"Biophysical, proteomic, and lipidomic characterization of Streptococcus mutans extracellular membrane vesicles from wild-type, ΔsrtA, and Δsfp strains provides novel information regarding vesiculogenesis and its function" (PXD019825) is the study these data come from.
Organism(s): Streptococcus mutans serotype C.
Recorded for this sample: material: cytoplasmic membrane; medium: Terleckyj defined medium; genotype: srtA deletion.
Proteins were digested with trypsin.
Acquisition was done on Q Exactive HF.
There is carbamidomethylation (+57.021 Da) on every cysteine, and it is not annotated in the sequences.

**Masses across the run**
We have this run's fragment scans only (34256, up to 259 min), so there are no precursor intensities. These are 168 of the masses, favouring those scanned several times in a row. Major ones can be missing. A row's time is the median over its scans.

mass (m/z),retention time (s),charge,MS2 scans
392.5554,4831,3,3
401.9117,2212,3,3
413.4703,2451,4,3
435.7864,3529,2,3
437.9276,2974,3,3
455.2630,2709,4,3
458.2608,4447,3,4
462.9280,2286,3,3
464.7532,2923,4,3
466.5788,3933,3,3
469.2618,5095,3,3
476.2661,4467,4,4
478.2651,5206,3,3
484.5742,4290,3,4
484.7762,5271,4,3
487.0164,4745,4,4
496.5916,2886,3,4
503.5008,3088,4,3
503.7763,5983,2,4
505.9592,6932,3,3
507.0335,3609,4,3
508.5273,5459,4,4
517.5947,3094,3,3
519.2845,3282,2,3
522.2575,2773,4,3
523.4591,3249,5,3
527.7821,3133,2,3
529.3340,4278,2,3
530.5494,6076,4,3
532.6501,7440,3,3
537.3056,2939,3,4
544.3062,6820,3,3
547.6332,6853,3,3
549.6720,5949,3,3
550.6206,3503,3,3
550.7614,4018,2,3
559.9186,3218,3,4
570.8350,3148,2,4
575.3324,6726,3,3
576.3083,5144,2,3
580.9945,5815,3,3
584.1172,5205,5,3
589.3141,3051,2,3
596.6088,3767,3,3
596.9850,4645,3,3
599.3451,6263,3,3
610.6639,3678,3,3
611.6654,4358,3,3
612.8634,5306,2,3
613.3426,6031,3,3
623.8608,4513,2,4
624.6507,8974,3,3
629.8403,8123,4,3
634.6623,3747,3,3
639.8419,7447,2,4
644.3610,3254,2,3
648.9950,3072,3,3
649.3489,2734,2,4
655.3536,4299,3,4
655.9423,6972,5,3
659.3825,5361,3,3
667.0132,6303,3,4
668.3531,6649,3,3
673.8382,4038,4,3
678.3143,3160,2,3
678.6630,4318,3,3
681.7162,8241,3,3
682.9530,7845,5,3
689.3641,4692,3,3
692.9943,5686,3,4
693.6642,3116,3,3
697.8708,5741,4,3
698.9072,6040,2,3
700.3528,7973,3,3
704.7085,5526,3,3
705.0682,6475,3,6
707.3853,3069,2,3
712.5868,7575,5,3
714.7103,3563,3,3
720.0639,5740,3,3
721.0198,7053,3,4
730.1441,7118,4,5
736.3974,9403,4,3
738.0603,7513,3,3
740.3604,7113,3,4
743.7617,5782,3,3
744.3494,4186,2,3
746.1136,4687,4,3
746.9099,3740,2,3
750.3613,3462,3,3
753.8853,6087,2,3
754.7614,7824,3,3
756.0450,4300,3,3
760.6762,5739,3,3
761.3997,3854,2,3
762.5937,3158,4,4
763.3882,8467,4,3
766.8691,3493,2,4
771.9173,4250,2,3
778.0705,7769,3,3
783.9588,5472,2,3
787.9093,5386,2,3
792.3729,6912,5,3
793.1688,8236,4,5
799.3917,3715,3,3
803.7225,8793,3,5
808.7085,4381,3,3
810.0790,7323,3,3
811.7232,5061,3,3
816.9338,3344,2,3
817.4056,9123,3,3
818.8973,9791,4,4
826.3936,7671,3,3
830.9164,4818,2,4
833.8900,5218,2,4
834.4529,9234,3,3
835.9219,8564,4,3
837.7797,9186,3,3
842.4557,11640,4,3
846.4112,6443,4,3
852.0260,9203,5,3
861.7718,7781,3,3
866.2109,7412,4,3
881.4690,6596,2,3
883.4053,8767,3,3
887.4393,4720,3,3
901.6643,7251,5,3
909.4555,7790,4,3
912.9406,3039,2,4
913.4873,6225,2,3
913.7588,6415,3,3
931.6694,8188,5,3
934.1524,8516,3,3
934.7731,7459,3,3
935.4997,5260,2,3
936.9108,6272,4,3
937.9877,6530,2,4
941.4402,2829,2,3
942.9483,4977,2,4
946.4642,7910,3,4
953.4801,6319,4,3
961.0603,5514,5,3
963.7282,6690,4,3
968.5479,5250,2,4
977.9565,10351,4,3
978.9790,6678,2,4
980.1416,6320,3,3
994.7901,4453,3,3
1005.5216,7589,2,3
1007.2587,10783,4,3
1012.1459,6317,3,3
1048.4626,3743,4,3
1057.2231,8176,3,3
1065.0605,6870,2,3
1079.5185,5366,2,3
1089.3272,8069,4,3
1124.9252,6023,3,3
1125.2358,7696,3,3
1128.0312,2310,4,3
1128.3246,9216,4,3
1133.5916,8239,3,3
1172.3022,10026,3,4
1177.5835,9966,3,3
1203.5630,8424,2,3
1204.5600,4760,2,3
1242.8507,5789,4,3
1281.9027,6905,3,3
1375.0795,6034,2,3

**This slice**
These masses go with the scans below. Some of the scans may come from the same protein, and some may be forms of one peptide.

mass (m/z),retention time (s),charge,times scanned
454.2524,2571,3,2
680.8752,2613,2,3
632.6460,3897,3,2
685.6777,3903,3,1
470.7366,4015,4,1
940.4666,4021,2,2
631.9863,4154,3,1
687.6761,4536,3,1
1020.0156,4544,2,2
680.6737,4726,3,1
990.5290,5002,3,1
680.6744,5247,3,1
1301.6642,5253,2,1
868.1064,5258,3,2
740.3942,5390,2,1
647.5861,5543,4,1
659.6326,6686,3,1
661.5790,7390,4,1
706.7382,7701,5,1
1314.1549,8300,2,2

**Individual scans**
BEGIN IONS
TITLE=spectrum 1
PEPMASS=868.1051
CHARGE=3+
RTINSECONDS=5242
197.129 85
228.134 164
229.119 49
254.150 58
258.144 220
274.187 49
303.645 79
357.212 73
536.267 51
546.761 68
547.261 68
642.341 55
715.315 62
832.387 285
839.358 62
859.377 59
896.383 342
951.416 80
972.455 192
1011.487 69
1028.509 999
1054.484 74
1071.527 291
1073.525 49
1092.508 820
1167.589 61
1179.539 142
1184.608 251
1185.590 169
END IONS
Interpretation: SGLVESGDNIVIVAGVPVGSGGTNTM(ox)R
Certainty: 90%
Protein: Pyruvate kinase (pyk, A0AAX1K3G1)
Peak assignments: 197.129 = internal VP | 228.134 = internal NI | 229.119 = internal VE | 254.150 = internal GVP | 258.144 = b3 | 357.212 = b4 | 546.761 = y11++ | 547.261 = y11++ 13C | 832.387 = y9-CH4SO | 839.358 = y8 | 859.377 = b9 | 896.383 = y9 | 972.455 = b10 | 1028.509 = y11-CH4SO | 1071.527 = b11 | 1092.508 = y11 | 1167.589 = b12-NH3 | 1184.608 = b12

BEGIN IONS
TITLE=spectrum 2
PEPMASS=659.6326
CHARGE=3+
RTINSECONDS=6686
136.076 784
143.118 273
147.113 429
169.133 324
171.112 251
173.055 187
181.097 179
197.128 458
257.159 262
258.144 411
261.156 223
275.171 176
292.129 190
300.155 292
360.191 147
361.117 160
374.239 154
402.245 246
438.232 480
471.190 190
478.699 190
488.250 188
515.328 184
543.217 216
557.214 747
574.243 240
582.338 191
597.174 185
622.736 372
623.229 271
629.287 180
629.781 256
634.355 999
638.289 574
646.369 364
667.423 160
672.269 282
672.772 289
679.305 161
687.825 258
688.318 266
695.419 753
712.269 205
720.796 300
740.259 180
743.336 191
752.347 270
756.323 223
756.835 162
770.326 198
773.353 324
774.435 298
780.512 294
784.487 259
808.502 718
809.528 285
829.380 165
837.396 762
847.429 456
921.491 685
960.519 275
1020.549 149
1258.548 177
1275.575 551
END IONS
Interpretation: GDMGIEVPFEMVPVYQK and a calcium ion in place of two protons (+37.947 Da), position not fixed by the fragments
Certainty: 90%
Protein: Pyruvate kinase (pyk, A0AAX1K3G1)
Peak assignments: 136.076 = Y immonium | 147.113 = y1 | 173.055 = b2 | 257.159 = y2-H2O | 258.144 = y2-NH3 | 275.171 = y2 | 300.155 = internal GIE | 360.191 = internal PVY | 361.117 = b4 | 438.232 = y3 | 488.250 = internal PVYQ | 629.287 = y10-H2O++ | 629.781 = y10-NH3++ | 634.355 = y5 | 638.289 = y10++ | 679.305 = y11-NH3++ | 687.825 = y11++ | 743.336 = y12-H2O++ | 752.347 = y12++ | 837.396 = y14++ | 847.429 = y7-NH3 | 1258.548 = y10-NH3 | 1275.575 = y10

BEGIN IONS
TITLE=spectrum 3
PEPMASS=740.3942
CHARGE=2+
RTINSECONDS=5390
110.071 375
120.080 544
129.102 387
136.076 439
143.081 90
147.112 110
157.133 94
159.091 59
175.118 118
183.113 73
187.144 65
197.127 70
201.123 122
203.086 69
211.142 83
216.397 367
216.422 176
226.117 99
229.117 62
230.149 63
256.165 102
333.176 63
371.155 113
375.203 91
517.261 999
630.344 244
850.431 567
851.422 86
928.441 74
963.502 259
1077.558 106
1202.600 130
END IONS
Interpretation: AAIFNLGYLPSADK
Certainty: 99%
Protein: Class I SAM-dependent methyltransferase (IGS65_000290, A0AAX1K2E4)
Peak assignments: 120.080 = F immonium | 129.102 = y1-H2O | 136.076 = Y immonium | 143.081 = b2 | 147.112 = y1 | 211.142 = internal LP | 256.165 = b3 | 333.176 = y3 | 371.155 = internal PSAD | 375.203 = internal IFN | 517.261 = y5 | 630.344 = y6 | 963.502 = y9 | 1077.558 = y10

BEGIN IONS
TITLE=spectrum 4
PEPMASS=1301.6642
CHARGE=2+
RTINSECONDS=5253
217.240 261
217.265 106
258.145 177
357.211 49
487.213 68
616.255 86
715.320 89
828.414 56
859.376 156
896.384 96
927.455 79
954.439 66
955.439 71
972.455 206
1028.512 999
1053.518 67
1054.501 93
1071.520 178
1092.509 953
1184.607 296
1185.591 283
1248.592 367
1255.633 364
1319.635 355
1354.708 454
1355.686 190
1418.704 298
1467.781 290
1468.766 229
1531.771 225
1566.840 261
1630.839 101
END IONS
The same neutral mass as scan 1, in a different charge state and at about the same time. The peaks in common include that scan's b3, b4, b9, b10, b11, b12, y9 and y11.
Interpretation: SGLVESGDNIVIVAGVPVGSGGTNTM(ox)R
Certainty: 90%
Protein: Pyruvate kinase (pyk, A0AAX1K3G1)
Peak assignments: 258.145 = b3 | 357.211 = b4 | 859.376 = b9 | 896.384 = y9 | 954.439 = b10-H2O | 955.439 = b10-NH3 | 972.455 = b10 | 1028.512 = y11-CH4SO | 1053.518 = b11-H2O | 1054.501 = b11-NH3 | 1071.520 = b11 | 1092.509 = y11 | 1184.607 = b12 | 1248.592 = y13 | 1255.633 = y14-CH4SO | 1319.635 = y14 | 1354.708 = b14 | 1418.704 = y15 | 1467.781 = y16-CH4SO | 1531.771 = y16 | 1566.840 = y17-CH4SO | 1630.839 = y17

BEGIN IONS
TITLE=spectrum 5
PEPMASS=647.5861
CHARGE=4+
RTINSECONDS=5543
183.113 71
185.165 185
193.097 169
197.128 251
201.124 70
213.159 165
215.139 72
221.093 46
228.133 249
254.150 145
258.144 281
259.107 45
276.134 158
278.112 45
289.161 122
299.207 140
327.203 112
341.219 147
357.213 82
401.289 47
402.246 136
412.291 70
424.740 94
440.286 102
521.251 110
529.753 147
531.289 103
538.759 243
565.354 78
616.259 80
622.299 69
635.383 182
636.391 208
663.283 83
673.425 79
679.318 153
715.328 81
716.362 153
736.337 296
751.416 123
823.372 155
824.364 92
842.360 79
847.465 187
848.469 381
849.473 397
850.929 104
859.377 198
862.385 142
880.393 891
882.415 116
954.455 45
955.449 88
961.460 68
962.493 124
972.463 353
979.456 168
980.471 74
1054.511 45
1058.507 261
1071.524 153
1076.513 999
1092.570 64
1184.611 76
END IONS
Interpretation: SGLVESGDNIVIVAGVPVGSGGTNTMR at M+1
Certainty: 99%
Protein: Pyruvate kinase (pyk, A0AAX1K3G1)
Peak assignments: 185.165 = internal LV-CO | 197.128 = internal VP | 213.159 = internal LV | 228.133 = internal NI | 254.150 = internal GVP | 258.144 = b3 | 327.203 = internal NIV | 341.219 = internal IVAG | 357.213 = b4 | 440.286 = internal NIVI | 521.251 = y4 | 529.753 = y11-H2O++ | 538.759 = y11++ | 622.299 = y5 | 679.318 = y6 | 736.337 = y7 | 823.372 = y8 | 842.360 = b9-NH3 | 859.377 = b9 | 862.385 = y9-H2O | 880.393 = y9 | 954.455 = b10-H2O | 961.460 = y10-H2O | 972.463 = b10 | 979.456 = y10 | 1054.511 = b11-NH3 | 1058.507 = y11-H2O | 1071.524 = b11 | 1076.513 = y11 | 1184.611 = b12

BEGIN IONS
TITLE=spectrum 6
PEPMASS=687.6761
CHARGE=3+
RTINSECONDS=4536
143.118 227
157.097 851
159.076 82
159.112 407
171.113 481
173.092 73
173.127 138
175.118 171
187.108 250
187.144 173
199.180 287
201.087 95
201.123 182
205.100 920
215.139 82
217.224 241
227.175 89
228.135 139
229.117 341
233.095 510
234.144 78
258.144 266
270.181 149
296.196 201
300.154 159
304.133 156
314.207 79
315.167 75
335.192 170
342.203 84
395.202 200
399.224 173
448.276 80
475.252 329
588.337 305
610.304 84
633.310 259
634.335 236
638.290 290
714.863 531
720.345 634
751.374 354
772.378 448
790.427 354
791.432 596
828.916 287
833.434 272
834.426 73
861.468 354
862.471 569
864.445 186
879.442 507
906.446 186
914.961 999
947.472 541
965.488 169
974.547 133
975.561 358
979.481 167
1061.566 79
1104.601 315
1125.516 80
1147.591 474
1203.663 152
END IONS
Interpretation: TMATIDKNAQTLLNEYGR with a sodium ion in place of a proton (+21.982 Da) (unlocalised)
Certainty: 90%
Protein: Pyruvate kinase (pyk, A0AAX1K3G1)
Peak assignments: 175.118 = y1 | 205.100 = a2 | 233.095 = b2 | 304.133 = b3 | 395.202 = y3 | 638.290 = y5 | 751.374 = y6 | 772.378 = y13++ | 828.916 = y14++ | 864.445 = y7 | 879.442 = y15++ | 906.446 = b16-H2O++ | 914.961 = y16++ | 965.488 = y8 | 1147.591 = y10-NH3

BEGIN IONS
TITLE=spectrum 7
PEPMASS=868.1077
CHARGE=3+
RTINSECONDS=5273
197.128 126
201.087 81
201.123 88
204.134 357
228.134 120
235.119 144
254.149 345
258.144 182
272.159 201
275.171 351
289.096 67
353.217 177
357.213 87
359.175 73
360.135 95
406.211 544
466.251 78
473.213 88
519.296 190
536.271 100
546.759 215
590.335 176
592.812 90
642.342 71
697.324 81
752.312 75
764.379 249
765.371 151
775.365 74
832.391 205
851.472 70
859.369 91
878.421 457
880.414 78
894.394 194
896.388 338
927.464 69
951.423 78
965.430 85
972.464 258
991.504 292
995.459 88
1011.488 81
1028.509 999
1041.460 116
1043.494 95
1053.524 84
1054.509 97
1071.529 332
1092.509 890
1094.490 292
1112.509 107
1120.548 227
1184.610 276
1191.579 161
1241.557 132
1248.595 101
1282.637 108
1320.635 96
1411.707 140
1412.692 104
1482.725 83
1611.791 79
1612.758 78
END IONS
Same precursor as scan 1. Shared peaks include scan 1's b4, b9, b10, b11, b12, y9, y11 and y11++.
Interpretation: SGLVESGDNIVIVAGVPVGSGGTNTM(ox)R
Certainty: 90%
Protein: Pyruvate kinase (pyk, A0AAX1K3G1)
Peak assignments: 228.134 = internal VAG | 254.149 = internal GVP | 258.144 = b3 | 353.217 = internal GVPV | 357.213 = b4 | 546.759 = y11++ | 775.365 = y8-CH4SO | 832.391 = y9-CH4SO | 859.369 = b9 | 896.388 = y9 | 972.464 = b10 | 995.459 = y10 | 1028.509 = y11-CH4SO | 1053.524 = b11-H2O | 1054.509 = b11-NH3 | 1071.529 = b11 | 1092.509 = y11 | 1184.610 = b12 | 1191.579 = y12 | 1248.595 = y13

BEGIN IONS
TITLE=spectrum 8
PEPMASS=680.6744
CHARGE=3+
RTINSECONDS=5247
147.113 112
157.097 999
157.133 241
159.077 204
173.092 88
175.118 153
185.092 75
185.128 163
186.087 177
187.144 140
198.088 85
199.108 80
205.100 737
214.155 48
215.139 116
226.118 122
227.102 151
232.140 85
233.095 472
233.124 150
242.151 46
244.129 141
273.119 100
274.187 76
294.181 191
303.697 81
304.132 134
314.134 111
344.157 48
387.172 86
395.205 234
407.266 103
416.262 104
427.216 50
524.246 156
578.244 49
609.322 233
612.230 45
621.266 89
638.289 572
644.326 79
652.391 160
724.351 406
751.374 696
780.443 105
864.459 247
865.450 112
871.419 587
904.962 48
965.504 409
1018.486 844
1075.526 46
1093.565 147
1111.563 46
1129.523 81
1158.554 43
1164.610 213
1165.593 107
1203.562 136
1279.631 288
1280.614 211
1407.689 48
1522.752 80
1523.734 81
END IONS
Against scan 6, this peptide measures about 21.01 Da lighter. Shared peaks include scan 6's b2, b3, y1, y3, y5, y6, y7 and y8.
Interpretation: TMATIDKN(deam)AQTLLNEYGR
Certainty: 90%
Protein: Pyruvate kinase (pyk, A0AAX1K3G1)
Peak assignments: 175.118 = y1 | 205.100 = a2 | 232.140 = y2 | 233.095 = b2 | 304.132 = b3 | 387.172 = b4-H2O | 395.205 = y3 | 524.246 = y4 | 621.266 = y5-NH3 | 638.289 = y5 | 751.374 = y6 | 864.459 = y7 | 965.504 = y8 | 1093.565 = y9 | 1158.554 = b11-H2O | 1164.610 = y10 | 1279.631 = y11 | 1522.752 = y13

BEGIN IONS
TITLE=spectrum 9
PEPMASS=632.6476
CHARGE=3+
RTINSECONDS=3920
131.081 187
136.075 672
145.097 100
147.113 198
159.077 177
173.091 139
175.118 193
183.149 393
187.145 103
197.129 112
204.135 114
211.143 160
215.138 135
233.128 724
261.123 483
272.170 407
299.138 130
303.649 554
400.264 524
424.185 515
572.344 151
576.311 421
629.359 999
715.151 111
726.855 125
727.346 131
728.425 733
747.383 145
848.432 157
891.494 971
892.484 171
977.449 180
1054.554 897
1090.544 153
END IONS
Interpretation: SAITATNM(ox)LETMTDKPR
Certainty: 99%
Protein: Pyruvate kinase (pyk, A0AAX1K3G1)
Peak assignments: 131.081 = a2 | 159.077 = b2 | 175.118 = y1 | 272.170 = y2 | 400.264 = y3 | 726.855 = y12++ | 747.383 = y6 | 848.432 = y7 | 1090.544 = y9

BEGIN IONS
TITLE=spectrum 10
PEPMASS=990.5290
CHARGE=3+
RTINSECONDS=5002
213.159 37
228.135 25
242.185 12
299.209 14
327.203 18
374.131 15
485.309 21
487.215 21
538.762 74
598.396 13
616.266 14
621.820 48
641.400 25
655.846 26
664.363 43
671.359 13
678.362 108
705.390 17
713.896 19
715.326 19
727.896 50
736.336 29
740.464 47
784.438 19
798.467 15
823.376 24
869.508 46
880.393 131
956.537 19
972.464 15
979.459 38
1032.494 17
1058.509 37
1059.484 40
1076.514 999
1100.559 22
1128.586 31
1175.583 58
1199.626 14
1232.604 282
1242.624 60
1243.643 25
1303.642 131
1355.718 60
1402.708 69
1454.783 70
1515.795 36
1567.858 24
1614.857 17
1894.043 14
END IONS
Interpretation: AALKSGLVESGDNIVIVAGVPVGSGGTNTMR
Certainty: 99%
Protein: Pyruvate kinase (pyk, A0AAX1K3G1)
Peak assignments: 213.159 = internal LV | 228.135 = internal NI | 242.185 = internal LK | 327.203 = internal NIV | 374.131 = internal SGDN | 538.762 = y11++ | 621.820 = b13++ | 641.400 = b7 | 678.362 = b14++ | 727.896 = b15++ | 736.336 = y7 | 740.464 = b8 | 784.438 = b16++ | 823.376 = y8 | 869.508 = b9 | 880.393 = y9 | 956.537 = b10 | 979.459 = y10 | 1058.509 = y11-H2O | 1059.484 = y11-NH3 | 1076.514 = y11 | 1128.586 = b12 | 1175.583 = y12 | 1232.604 = y13 | 1242.624 = b13 | 1303.642 = y14 | 1355.718 = b14 | 1402.708 = y15 | 1454.783 = b15 | 1515.795 = y16 | 1567.858 = b16 | 1614.857 = y17 | 1894.043 = b20

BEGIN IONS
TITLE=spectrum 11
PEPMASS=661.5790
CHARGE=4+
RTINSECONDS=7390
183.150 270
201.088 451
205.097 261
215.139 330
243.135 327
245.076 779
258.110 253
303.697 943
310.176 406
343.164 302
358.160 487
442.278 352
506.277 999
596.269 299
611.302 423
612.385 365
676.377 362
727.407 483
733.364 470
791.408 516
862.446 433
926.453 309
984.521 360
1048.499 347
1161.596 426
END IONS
Interpretation: IENQQGIDNIDEIIDAADGIM(ox)IAR
Certainty: 90%
Protein: Pyruvate kinase (pyk, A0AAX1K3G1)
Peak assignments: 215.139 = a2 | 243.135 = b2 | 258.110 = internal DAA | 343.164 = internal IDN | 358.160 = internal IDE | 442.278 = y4-CH4SO | 506.277 = y4 | 596.269 = b5-NH3 | 612.385 = y6-CH4SO | 676.377 = y6 | 727.407 = y7-CH4SO | 791.408 = y7 | 862.446 = y8 | 1048.499 = y10 | 1161.596 = y11

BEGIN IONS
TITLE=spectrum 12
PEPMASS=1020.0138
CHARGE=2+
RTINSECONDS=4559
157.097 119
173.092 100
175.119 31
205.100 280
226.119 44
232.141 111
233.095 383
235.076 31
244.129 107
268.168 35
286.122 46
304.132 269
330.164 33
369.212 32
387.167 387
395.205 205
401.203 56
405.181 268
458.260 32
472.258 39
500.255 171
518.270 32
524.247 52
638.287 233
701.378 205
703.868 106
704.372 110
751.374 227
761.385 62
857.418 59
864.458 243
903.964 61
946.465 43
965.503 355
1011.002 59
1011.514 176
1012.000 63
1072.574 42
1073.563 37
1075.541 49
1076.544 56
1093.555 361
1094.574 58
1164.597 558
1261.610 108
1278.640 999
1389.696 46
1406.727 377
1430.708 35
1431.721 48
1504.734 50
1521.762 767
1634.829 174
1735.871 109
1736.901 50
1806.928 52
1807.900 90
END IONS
Relative to scan 8, this peptide measures about 0.99 Da lighter. Recurring here: that scan's y3, y4, y5, y6, y7, y8, y9 and y10. Moved by the same mass: that scan's y11 to 1278.640, y13 to 1521.762.
Interpretation: TMATIDKNAQTLLNEYGR
Certainty: 99%
Protein: Pyruvate kinase (pyk, A0AAX1K3G1)
Peak assignments: 173.092 = internal AT | 175.119 = y1 | 205.100 = a2 | 232.141 = y2 | 233.095 = b2 | 244.129 = internal DK | 286.122 = b3-H2O | 304.132 = b3 | 330.164 = internal TID | 387.167 = b4-H2O | 395.205 = y3 | 401.203 = internal ATID | 405.181 = b4 | 458.260 = internal TIDK | 500.255 = b5-H2O | 518.270 = b5 | 524.247 = y4 | 638.287 = y5 | 701.378 = b13++ | 703.868 = y12++ | 704.372 = y12++ 13C | 751.374 = y6 | 761.385 = b7 | 857.418 = b8-H2O | 864.458 = y7 | 903.964 = y16++ | 946.465 = b9 | 965.503 = y8 | 1011.002 = precursor-H2O++ | 1011.514 = precursor-NH3++ | 1075.541 = y9-H2O | 1076.544 = y9-NH3 | 1093.555 = y9 | 1164.597 = y10 | 1261.610 = y11-NH3 | 1278.640 = y11 | 1389.696 = y12-NH3 | 1406.727 = y12 | 1504.734 = y13-NH3 | 1521.762 = y13 | 1634.829 = y14 | 1735.871 = y15 | 1806.928 = y16 | 1807.900 = b16

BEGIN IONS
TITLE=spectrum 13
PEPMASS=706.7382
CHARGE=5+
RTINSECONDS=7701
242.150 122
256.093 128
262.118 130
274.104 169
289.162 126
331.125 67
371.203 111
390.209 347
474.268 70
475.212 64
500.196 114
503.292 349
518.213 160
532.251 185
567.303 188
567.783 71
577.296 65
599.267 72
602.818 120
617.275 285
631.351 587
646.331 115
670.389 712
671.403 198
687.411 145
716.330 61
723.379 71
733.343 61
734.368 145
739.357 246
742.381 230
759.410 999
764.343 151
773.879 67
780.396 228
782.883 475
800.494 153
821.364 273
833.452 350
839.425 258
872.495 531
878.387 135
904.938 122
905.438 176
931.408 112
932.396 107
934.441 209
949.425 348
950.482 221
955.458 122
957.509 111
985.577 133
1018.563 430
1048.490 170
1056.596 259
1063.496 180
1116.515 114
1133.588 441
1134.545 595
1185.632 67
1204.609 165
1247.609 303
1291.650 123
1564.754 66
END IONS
Interpretation: SEVSDVFNAVIDGTDATMLSGESAN(deam)GKYPVEAVR
Certainty: 99%
Protein: Pyruvate kinase (pyk, A0AAX1K3G1)
Peak assignments: 256.093 = internal DGT-H2O | 262.118 = internal FN | 274.104 = internal DGT | 331.125 = internal SAN(deam)G | 474.268 = y4 | 500.196 = b5-H2O | 518.213 = b5 | 567.303 = y10++ | 599.267 = b6-H2O | 602.818 = y11++ | 617.275 = b6 | 646.331 = y12++ | 670.389 = y6 | 739.357 = y14++ | 764.343 = b7 | 773.879 = y15-H2O++ | 782.883 = y15++ | 833.452 = y7 | 839.425 = y16++ | 878.387 = b8 | 904.938 = y17++ | 905.438 = y17++ 13C | 931.408 = b9-H2O | 932.396 = b9-NH3 | 949.425 = b9 | 955.458 = y18++ | 1018.563 = y9 | 1048.490 = b10 | 1133.588 = y10 | 1204.609 = y11 | 1291.650 = y12 | 1564.754 = y15

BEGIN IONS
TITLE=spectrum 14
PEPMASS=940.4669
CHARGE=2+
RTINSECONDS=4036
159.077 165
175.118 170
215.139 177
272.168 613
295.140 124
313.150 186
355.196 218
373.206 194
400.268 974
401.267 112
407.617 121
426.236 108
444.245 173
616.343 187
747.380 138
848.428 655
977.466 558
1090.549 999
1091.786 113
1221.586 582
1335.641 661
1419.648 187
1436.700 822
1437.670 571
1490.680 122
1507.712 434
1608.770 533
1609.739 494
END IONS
Against scan 9, this peptide measures about 16.00 Da lighter. The peaks in common include scan 9's b2, y1, y2, y3, y6, y7 and y9.
Interpretation: SAITATNMLETMTDKPR
Certainty: 99%
Protein: Pyruvate kinase (pyk, A0AAX1K3G1)
Peak assignments: 159.077 = b2 | 175.118 = y1 | 215.139 = internal IT | 272.168 = y2 | 355.196 = b4-H2O | 373.206 = b4 | 400.268 = y3 | 426.236 = b5-H2O | 444.245 = b5 | 616.343 = y5 | 747.380 = y6 | 848.428 = y7 | 977.466 = y8 | 1090.549 = y9 | 1221.586 = y10 | 1335.641 = y11 | 1419.648 = y12-NH3 | 1436.700 = y12 | 1490.680 = y13-NH3 | 1507.712 = y13 | 1608.770 = b15

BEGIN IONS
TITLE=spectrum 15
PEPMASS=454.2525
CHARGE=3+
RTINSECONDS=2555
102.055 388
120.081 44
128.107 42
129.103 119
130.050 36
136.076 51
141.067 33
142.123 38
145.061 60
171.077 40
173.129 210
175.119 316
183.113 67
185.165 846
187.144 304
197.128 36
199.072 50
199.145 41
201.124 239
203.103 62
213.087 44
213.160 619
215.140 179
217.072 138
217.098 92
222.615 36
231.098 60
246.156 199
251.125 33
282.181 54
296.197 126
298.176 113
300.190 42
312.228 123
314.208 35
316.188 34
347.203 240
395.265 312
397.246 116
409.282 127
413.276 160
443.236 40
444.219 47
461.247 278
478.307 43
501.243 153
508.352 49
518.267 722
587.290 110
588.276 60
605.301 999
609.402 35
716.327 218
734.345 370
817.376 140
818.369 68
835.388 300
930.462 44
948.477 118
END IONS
Interpretation: LVVTITESGNTAR
Certainty: 99%
Protein: Pyruvate kinase (pyk, A0AAX1K3G1)
Peak assignments: 102.055 = E immonium | 145.061 = internal SG | 173.129 = internal VT-CO | 175.119 = y1 | 183.113 = internal VT-H2O | 185.165 = a2 | 187.144 = internal TI-CO | 197.128 = internal TI-H2O | 199.145 = internal VV | 201.124 = internal VT | 203.103 = internal TE-CO | 213.087 = internal TE-H2O | 213.160 = b2 | 215.140 = internal TI | 222.615 = y4-NH3++ | 231.098 = internal TE | 246.156 = y2 | 251.125 = y5-NH3++ | 282.181 = internal VVT-H2O | 296.197 = internal VTI-H2O | 298.176 = internal TIT-H2O | 300.190 = internal VVT | 312.228 = b3 | 314.208 = internal VTI | 316.188 = internal TIT | 347.203 = y3 | 395.265 = b4-H2O | 413.276 = b4 | 443.236 = y4-H2O | 444.219 = y4-NH3 | 461.247 = y4 | 501.243 = y5-NH3 | 508.352 = b5-H2O | 518.267 = y5 | 587.290 = y6-H2O | 588.276 = y6-NH3 | 605.301 = y6 | 609.402 = b6-H2O | 716.327 = y7-H2O | 734.345 = y7 | 817.376 = y8-H2O | 818.369 = y8-NH3 | 835.388 = y8 | 930.462 = y9-H2O | 948.477 = y9

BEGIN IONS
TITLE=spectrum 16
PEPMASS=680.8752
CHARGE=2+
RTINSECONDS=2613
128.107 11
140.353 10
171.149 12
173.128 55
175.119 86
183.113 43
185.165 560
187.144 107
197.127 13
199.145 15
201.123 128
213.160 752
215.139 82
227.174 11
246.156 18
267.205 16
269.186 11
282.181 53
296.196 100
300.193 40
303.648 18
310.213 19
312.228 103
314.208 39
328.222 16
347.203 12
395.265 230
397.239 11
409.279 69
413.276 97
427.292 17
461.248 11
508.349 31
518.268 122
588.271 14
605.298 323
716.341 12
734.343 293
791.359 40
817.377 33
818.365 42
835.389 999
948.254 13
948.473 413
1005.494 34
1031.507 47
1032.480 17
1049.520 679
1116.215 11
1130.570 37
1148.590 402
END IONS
Same neutral mass as scan 15, in a different charge state. Recurring here: that scan's y2, y3, y4, y5, y6, y7, y8 and y9.
Interpretation: LVVTITESGNTAR
Certainty: 99%
Protein: Pyruvate kinase (pyk, A0AAX1K3G1)
Peak assignments: 171.149 = internal VV-CO | 173.128 = internal VT-CO | 175.119 = y1 | 183.113 = internal VT-H2O | 185.165 = a2 | 187.144 = internal TI-CO | 197.127 = internal TI-H2O | 199.145 = internal VV | 201.123 = internal VT | 213.160 = b2 | 215.139 = internal TI | 246.156 = y2 | 282.181 = internal VVT-H2O | 296.196 = internal VTI-H2O | 300.193 = internal VVT | 312.228 = b3 | 314.208 = internal VTI | 347.203 = y3 | 395.265 = b4-H2O | 413.276 = b4 | 461.248 = y4 | 508.349 = b5-H2O | 518.268 = y5 | 588.271 = y6-NH3 | 605.298 = y6 | 734.343 = y7 | 817.377 = y8-H2O | 818.365 = y8-NH3 | 835.389 = y8 | 948.473 = y9 | 1031.507 = y10-H2O | 1049.520 = y10 | 1130.570 = y11-H2O | 1148.590 = y11

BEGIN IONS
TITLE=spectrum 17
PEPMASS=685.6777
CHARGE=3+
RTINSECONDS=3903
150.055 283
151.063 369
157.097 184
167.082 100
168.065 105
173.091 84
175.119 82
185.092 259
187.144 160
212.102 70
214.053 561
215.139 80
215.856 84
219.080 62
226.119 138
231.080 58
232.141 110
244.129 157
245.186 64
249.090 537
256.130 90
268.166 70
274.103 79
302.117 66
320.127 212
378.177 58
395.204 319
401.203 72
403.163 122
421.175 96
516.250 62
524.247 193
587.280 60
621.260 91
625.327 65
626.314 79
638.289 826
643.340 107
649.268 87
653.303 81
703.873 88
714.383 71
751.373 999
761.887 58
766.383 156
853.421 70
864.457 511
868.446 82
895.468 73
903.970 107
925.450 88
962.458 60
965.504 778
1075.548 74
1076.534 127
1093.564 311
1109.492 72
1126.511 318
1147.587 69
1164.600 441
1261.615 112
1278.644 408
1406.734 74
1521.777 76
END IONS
Relative to scan 12, the neutral mass is about 16.00 Da heavier. Recurring here: that scan's y8, y9, y10, y11, y12, y12++, y13 and y16++. Shifted by that mass: scan 12's b2 to 249.090, b3 to 320.127, b4 to 421.175, b9 to 962.458.
Interpretation: TM(ox)ATIDKNAQTLLNEYGR
Certainty: 99%
Protein: Pyruvate kinase (pyk, A0AAX1K3G1)
Peak assignments: 173.091 = internal AT | 175.119 = y1 | 185.092 = b2-CH4SO | 187.144 = internal TI-CO | 215.139 = internal TI | 219.080 = internal M(ox)A | 231.080 = b2-H2O | 232.141 = y2 | 244.129 = internal DK | 249.090 = b2 | 256.130 = b3-CH4SO | 302.117 = b3-H2O | 320.127 = b3 | 378.177 = y3-NH3 | 395.204 = y3 | 401.203 = internal ATID | 403.163 = b4-H2O | 421.175 = b4 | 516.250 = b5-H2O | 524.247 = y4 | 587.280 = b11-H2O++ | 621.260 = y5-NH3 | 638.289 = y5 | 703.873 = y12++ | 751.373 = y6 | 864.457 = y7 | 868.446 = y15++ | 903.970 = y16++ | 962.458 = b9 | 965.504 = y8 | 1075.548 = y9-H2O | 1076.534 = y9-NH3 | 1093.564 = y9 | 1164.600 = y10 | 1261.615 = y11-NH3 | 1278.644 = y11 | 1406.734 = y12 | 1521.777 = y13

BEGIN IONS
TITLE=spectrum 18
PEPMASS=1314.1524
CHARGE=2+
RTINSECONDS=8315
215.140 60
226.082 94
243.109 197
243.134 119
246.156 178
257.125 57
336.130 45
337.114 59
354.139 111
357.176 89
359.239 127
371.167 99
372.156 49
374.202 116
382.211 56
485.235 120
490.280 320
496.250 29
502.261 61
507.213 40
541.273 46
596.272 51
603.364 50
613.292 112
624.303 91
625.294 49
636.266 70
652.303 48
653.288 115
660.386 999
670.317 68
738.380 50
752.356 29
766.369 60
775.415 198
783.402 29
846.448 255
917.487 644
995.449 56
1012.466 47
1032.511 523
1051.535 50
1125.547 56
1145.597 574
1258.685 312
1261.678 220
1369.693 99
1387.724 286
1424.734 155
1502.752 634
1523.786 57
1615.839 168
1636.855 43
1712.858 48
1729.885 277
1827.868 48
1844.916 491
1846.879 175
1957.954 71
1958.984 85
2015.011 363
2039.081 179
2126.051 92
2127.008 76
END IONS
Against scan 11, the neutral mass is about 16.00 Da lighter. Shared peaks include that scan's b2. Shifted by that mass: that scan's y4 to 490.280, y6 to 660.386, y7 to 775.415, y8 to 846.448, y10 to 1032.511.
Interpretation: IENQQGIDNIDEIIDAADGIMIAR
Certainty: 99%
Protein: Pyruvate kinase (pyk, A0AAX1K3G1)
Peak assignments: 215.140 = a2 | 243.109 = internal NQ | 243.134 = b2 | 246.156 = y2 | 257.125 = internal QQ | 357.176 = b3 | 359.239 = y3 | 371.167 = internal NQQ | 485.235 = b4 | 490.280 = y4 | 596.272 = b5-NH3 | 603.364 = y5 | 613.292 = b5 | 652.303 = b6-H2O | 653.288 = b6-NH3 | 660.386 = y6 | 670.317 = b6 | 766.369 = b7-NH3 | 775.415 = y7 | 783.402 = b7 | 846.448 = y8 | 917.487 = y9 | 995.449 = b9-NH3 | 1012.466 = b9 | 1032.511 = y10 | 1125.547 = b10 | 1145.597 = y11 | 1258.685 = y12 | 1369.693 = y13-H2O | 1387.724 = y13 | 1502.752 = y14 | 1615.839 = y15 | 1712.858 = y16-NH3 | 1729.885 = y16 | 1827.868 = y17-NH3 | 1844.916 = y17 | 2015.011 = y19 | 2126.051 = y20-NH3

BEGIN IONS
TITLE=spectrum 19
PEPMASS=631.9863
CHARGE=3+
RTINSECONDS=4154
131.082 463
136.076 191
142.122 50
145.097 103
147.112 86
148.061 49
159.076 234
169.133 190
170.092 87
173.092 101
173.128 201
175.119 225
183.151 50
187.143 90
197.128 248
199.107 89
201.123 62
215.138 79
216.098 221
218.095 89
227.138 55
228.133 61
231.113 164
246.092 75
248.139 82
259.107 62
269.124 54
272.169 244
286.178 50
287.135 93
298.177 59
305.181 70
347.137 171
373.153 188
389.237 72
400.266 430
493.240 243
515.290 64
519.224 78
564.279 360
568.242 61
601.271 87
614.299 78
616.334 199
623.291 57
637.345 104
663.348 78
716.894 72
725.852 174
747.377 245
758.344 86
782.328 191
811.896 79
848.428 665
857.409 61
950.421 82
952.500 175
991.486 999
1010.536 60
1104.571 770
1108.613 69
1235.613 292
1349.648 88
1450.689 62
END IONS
Against scan 14, this peptide measures about 14.02 Da heavier. Recurring here: scan 14's b2, y1, y2, y3, y5, y6 and y7. Moved by the same mass: scan 14's y8 to 991.486, y9 to 1104.571, y10 to 1235.613, y11 to 1349.648, y12 to 1450.689.
Interpretation: SAITATNMLE(me)TMTDKPR
Certainty: 90%
Protein: Pyruvate kinase (pyk, A0AAX1K3G1)
Peak assignments: 131.082 = a2 | 145.097 = internal TA-CO | 159.076 = b2 | 173.092 = internal TA | 175.119 = y1 | 187.143 = internal IT-CO | 197.128 = internal IT-H2O | 215.138 = internal IT | 216.098 = internal TN | 218.095 = internal NM-CO | 246.092 = internal NM | 269.124 = internal ATN-H2O | 272.169 = y2 | 286.178 = internal AIT | 287.135 = internal ATN | 347.137 = internal TNM | 400.266 = y3 | 515.290 = y4 | 616.334 = y5 | 725.852 = y12++ | 747.377 = y6 | 811.896 = b15++ | 848.428 = y7 | 991.486 = y8 | 1104.571 = y9 | 1235.613 = y10 | 1349.648 = y11 | 1450.689 = y12

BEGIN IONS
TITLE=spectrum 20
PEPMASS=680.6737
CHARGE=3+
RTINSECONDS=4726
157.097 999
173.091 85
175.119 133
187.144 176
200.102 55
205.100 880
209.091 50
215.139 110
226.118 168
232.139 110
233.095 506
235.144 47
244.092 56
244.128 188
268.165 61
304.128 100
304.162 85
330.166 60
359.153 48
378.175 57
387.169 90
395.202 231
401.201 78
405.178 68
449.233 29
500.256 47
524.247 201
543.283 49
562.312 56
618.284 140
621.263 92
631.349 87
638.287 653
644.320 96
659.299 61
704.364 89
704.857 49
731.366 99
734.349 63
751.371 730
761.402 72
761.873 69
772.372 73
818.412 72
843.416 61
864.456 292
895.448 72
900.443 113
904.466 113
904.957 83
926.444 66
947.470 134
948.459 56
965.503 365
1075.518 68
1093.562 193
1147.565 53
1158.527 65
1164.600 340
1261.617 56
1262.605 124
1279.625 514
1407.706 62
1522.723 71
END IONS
Same precursor as scan 8, but 9 min earlier. Shared peaks include scan 8's y4, y5, y6, y7, y8, y9, y10 and y11.
Interpretation: TMATIDKN(deam)AQTLLNEYGR
Certainty: 99%
Protein: Pyruvate kinase (pyk, A0AAX1K3G1)
Peak assignments: 173.091 = internal AT | 175.119 = y1 | 187.144 = internal TI-CO | 200.102 = internal AQ | 205.100 = a2 | 215.139 = internal TI | 232.139 = y2 | 233.095 = b2 | 244.092 = internal NE | 244.128 = internal DK | 304.128 = b3 | 330.166 = internal TID | 359.153 = internal DKN(deam) | 378.175 = y3-NH3 | 387.169 = b4-H2O | 395.202 = y3 | 401.201 = internal ATID | 405.178 = b4 | 500.256 = b5-H2O | 524.247 = y4 | 621.263 = y5-NH3 | 638.287 = y5 | 704.364 = y12++ | 734.349 = y6-NH3 | 751.371 = y6 | 761.873 = y13++ | 818.412 = y14++ | 864.456 = y7 | 895.448 = y16-H2O++ | 904.466 = y16++ | 965.503 = y8 | 1075.518 = b10 | 1093.562 = y9 | 1147.565 = y10-NH3 | 1164.600 = y10 | 1261.617 = y11-H2O | 1262.605 = y11-NH3 | 1279.625 = y11 | 1407.706 = y12

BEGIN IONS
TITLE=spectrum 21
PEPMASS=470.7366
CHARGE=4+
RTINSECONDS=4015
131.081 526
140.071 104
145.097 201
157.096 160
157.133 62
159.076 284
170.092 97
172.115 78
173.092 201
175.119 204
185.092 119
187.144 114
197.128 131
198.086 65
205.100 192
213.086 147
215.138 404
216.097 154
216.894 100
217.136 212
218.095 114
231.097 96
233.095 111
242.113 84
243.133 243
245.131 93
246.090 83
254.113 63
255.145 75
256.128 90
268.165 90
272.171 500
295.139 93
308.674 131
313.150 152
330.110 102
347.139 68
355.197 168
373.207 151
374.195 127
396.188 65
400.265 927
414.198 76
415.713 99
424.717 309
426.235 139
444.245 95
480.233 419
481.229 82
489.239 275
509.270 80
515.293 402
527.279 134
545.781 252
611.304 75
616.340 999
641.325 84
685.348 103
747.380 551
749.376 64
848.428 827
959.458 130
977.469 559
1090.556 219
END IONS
Same neutral mass as scan 14, at another charge and at about the same time. The peaks in common include that scan's y1, y2, y3, y5, y6, y7, y8 and y9.
Interpretation: SAITATNMLETMTDKPR
Certainty: 99%
Protein: Pyruvate kinase (pyk, A0AAX1K3G1)
Peak assignments: 131.081 = a2 | 145.097 = internal TA-CO | 159.076 = b2 | 173.092 = internal TA | 175.119 = y1 | 187.144 = internal IT-CO | 197.128 = internal IT-H2O | 198.086 = internal TN-H2O | 205.100 = internal TM-CO | 213.086 = internal ET-H2O | 215.138 = internal IT | 216.097 = internal TN | 217.136 = internal ML-CO | 218.095 = internal NM-CO | 231.097 = internal ET | 233.095 = internal TM | 243.133 = internal LE | 245.131 = internal ML | 246.090 = internal NM | 255.145 = y2-NH3 | 272.171 = y2 | 308.674 = y5++ | 347.139 = internal TNM | 355.197 = b4-H2O | 373.207 = b4 | 374.195 = y6++ | 400.265 = y3 | 415.713 = y7-H2O++ | 424.717 = y7++ | 426.235 = b5-H2O | 444.245 = b5 | 480.233 = y8-H2O++ | 489.239 = y8++ | 515.293 = y4 | 527.279 = b6-H2O | 545.781 = y9++ | 611.304 = y10++ | 616.340 = y5 | 641.325 = b7-H2O | 747.380 = y6 | 848.428 = y7 | 959.458 = y8-H2O | 977.469 = y8 | 1090.556 = y9

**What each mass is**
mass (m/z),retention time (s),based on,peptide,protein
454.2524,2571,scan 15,LVVTITESGNTAR,pyk
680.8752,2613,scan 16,LVVTITESGNTAR,pyk
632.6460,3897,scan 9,SAITATNM(ox)LETMTDKPR,pyk
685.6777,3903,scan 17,TM(ox)ATIDKNAQTLLNEYGR,pyk
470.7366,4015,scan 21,SAITATNMLETMTDKPR,pyk
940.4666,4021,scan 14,SAITATNMLETMTDKPR,pyk
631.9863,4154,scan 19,SAITATNMLE(me)TMTDKPR,pyk
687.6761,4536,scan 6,"TMATIDKNAQTLLNEYGR and a sodium ion in place of a proton (+21.982 Da), position not fixed by the fragments",pyk
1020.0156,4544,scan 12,TMATIDKNAQTLLNEYGR,pyk
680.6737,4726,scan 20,TMATIDKN(deam)AQTLLNEYGR,pyk
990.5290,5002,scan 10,AALKSGLVESGDNIVIVAGVPVGSGGTNTMR,pyk
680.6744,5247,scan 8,TMATIDKN(deam)AQTLLNEYGR,pyk
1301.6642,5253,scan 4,SGLVESGDNIVIVAGVPVGSGGTNTM(ox)R,pyk
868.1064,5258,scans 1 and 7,SGLVESGDNIVIVAGVPVGSGGTNTM(ox)R,pyk
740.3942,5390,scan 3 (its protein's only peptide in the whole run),AAIFNLGYLPSADK,Class I SAM-dependent methyltransferase (A0AAX1K2E4) (rests on one peptide)
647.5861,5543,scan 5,SGLVESGDNIVIVAGVPVGSGGTNTMR at M+1,pyk
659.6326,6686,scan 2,GDMGIEVPFEMVPVYQK + a calcium ion in place of two protons (+37.947 Da) (site open),pyk
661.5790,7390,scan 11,IENQQGIDNIDEIIDAADGIM(ox)IAR,pyk
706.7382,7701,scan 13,SEVSDVFNAVIDGTDATMLSGESAN(deam)GKYPVEAVR,pyk
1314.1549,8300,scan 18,IENQQGIDNIDEIIDAADGIMIAR,pyk

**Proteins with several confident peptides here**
- Scans 1, 2, 4, 5, 6, 7, 8, 9, 10, 11, 12, 13, 14, 15, 16, 17, 18, 19, 20 and 21: 8 peptides of Pyruvate kinase (pyk, A0AAX1K3G1). These scans cover residues 249-289, 301-317, 321-372, 402-414 and 465-495 of its 500 residues.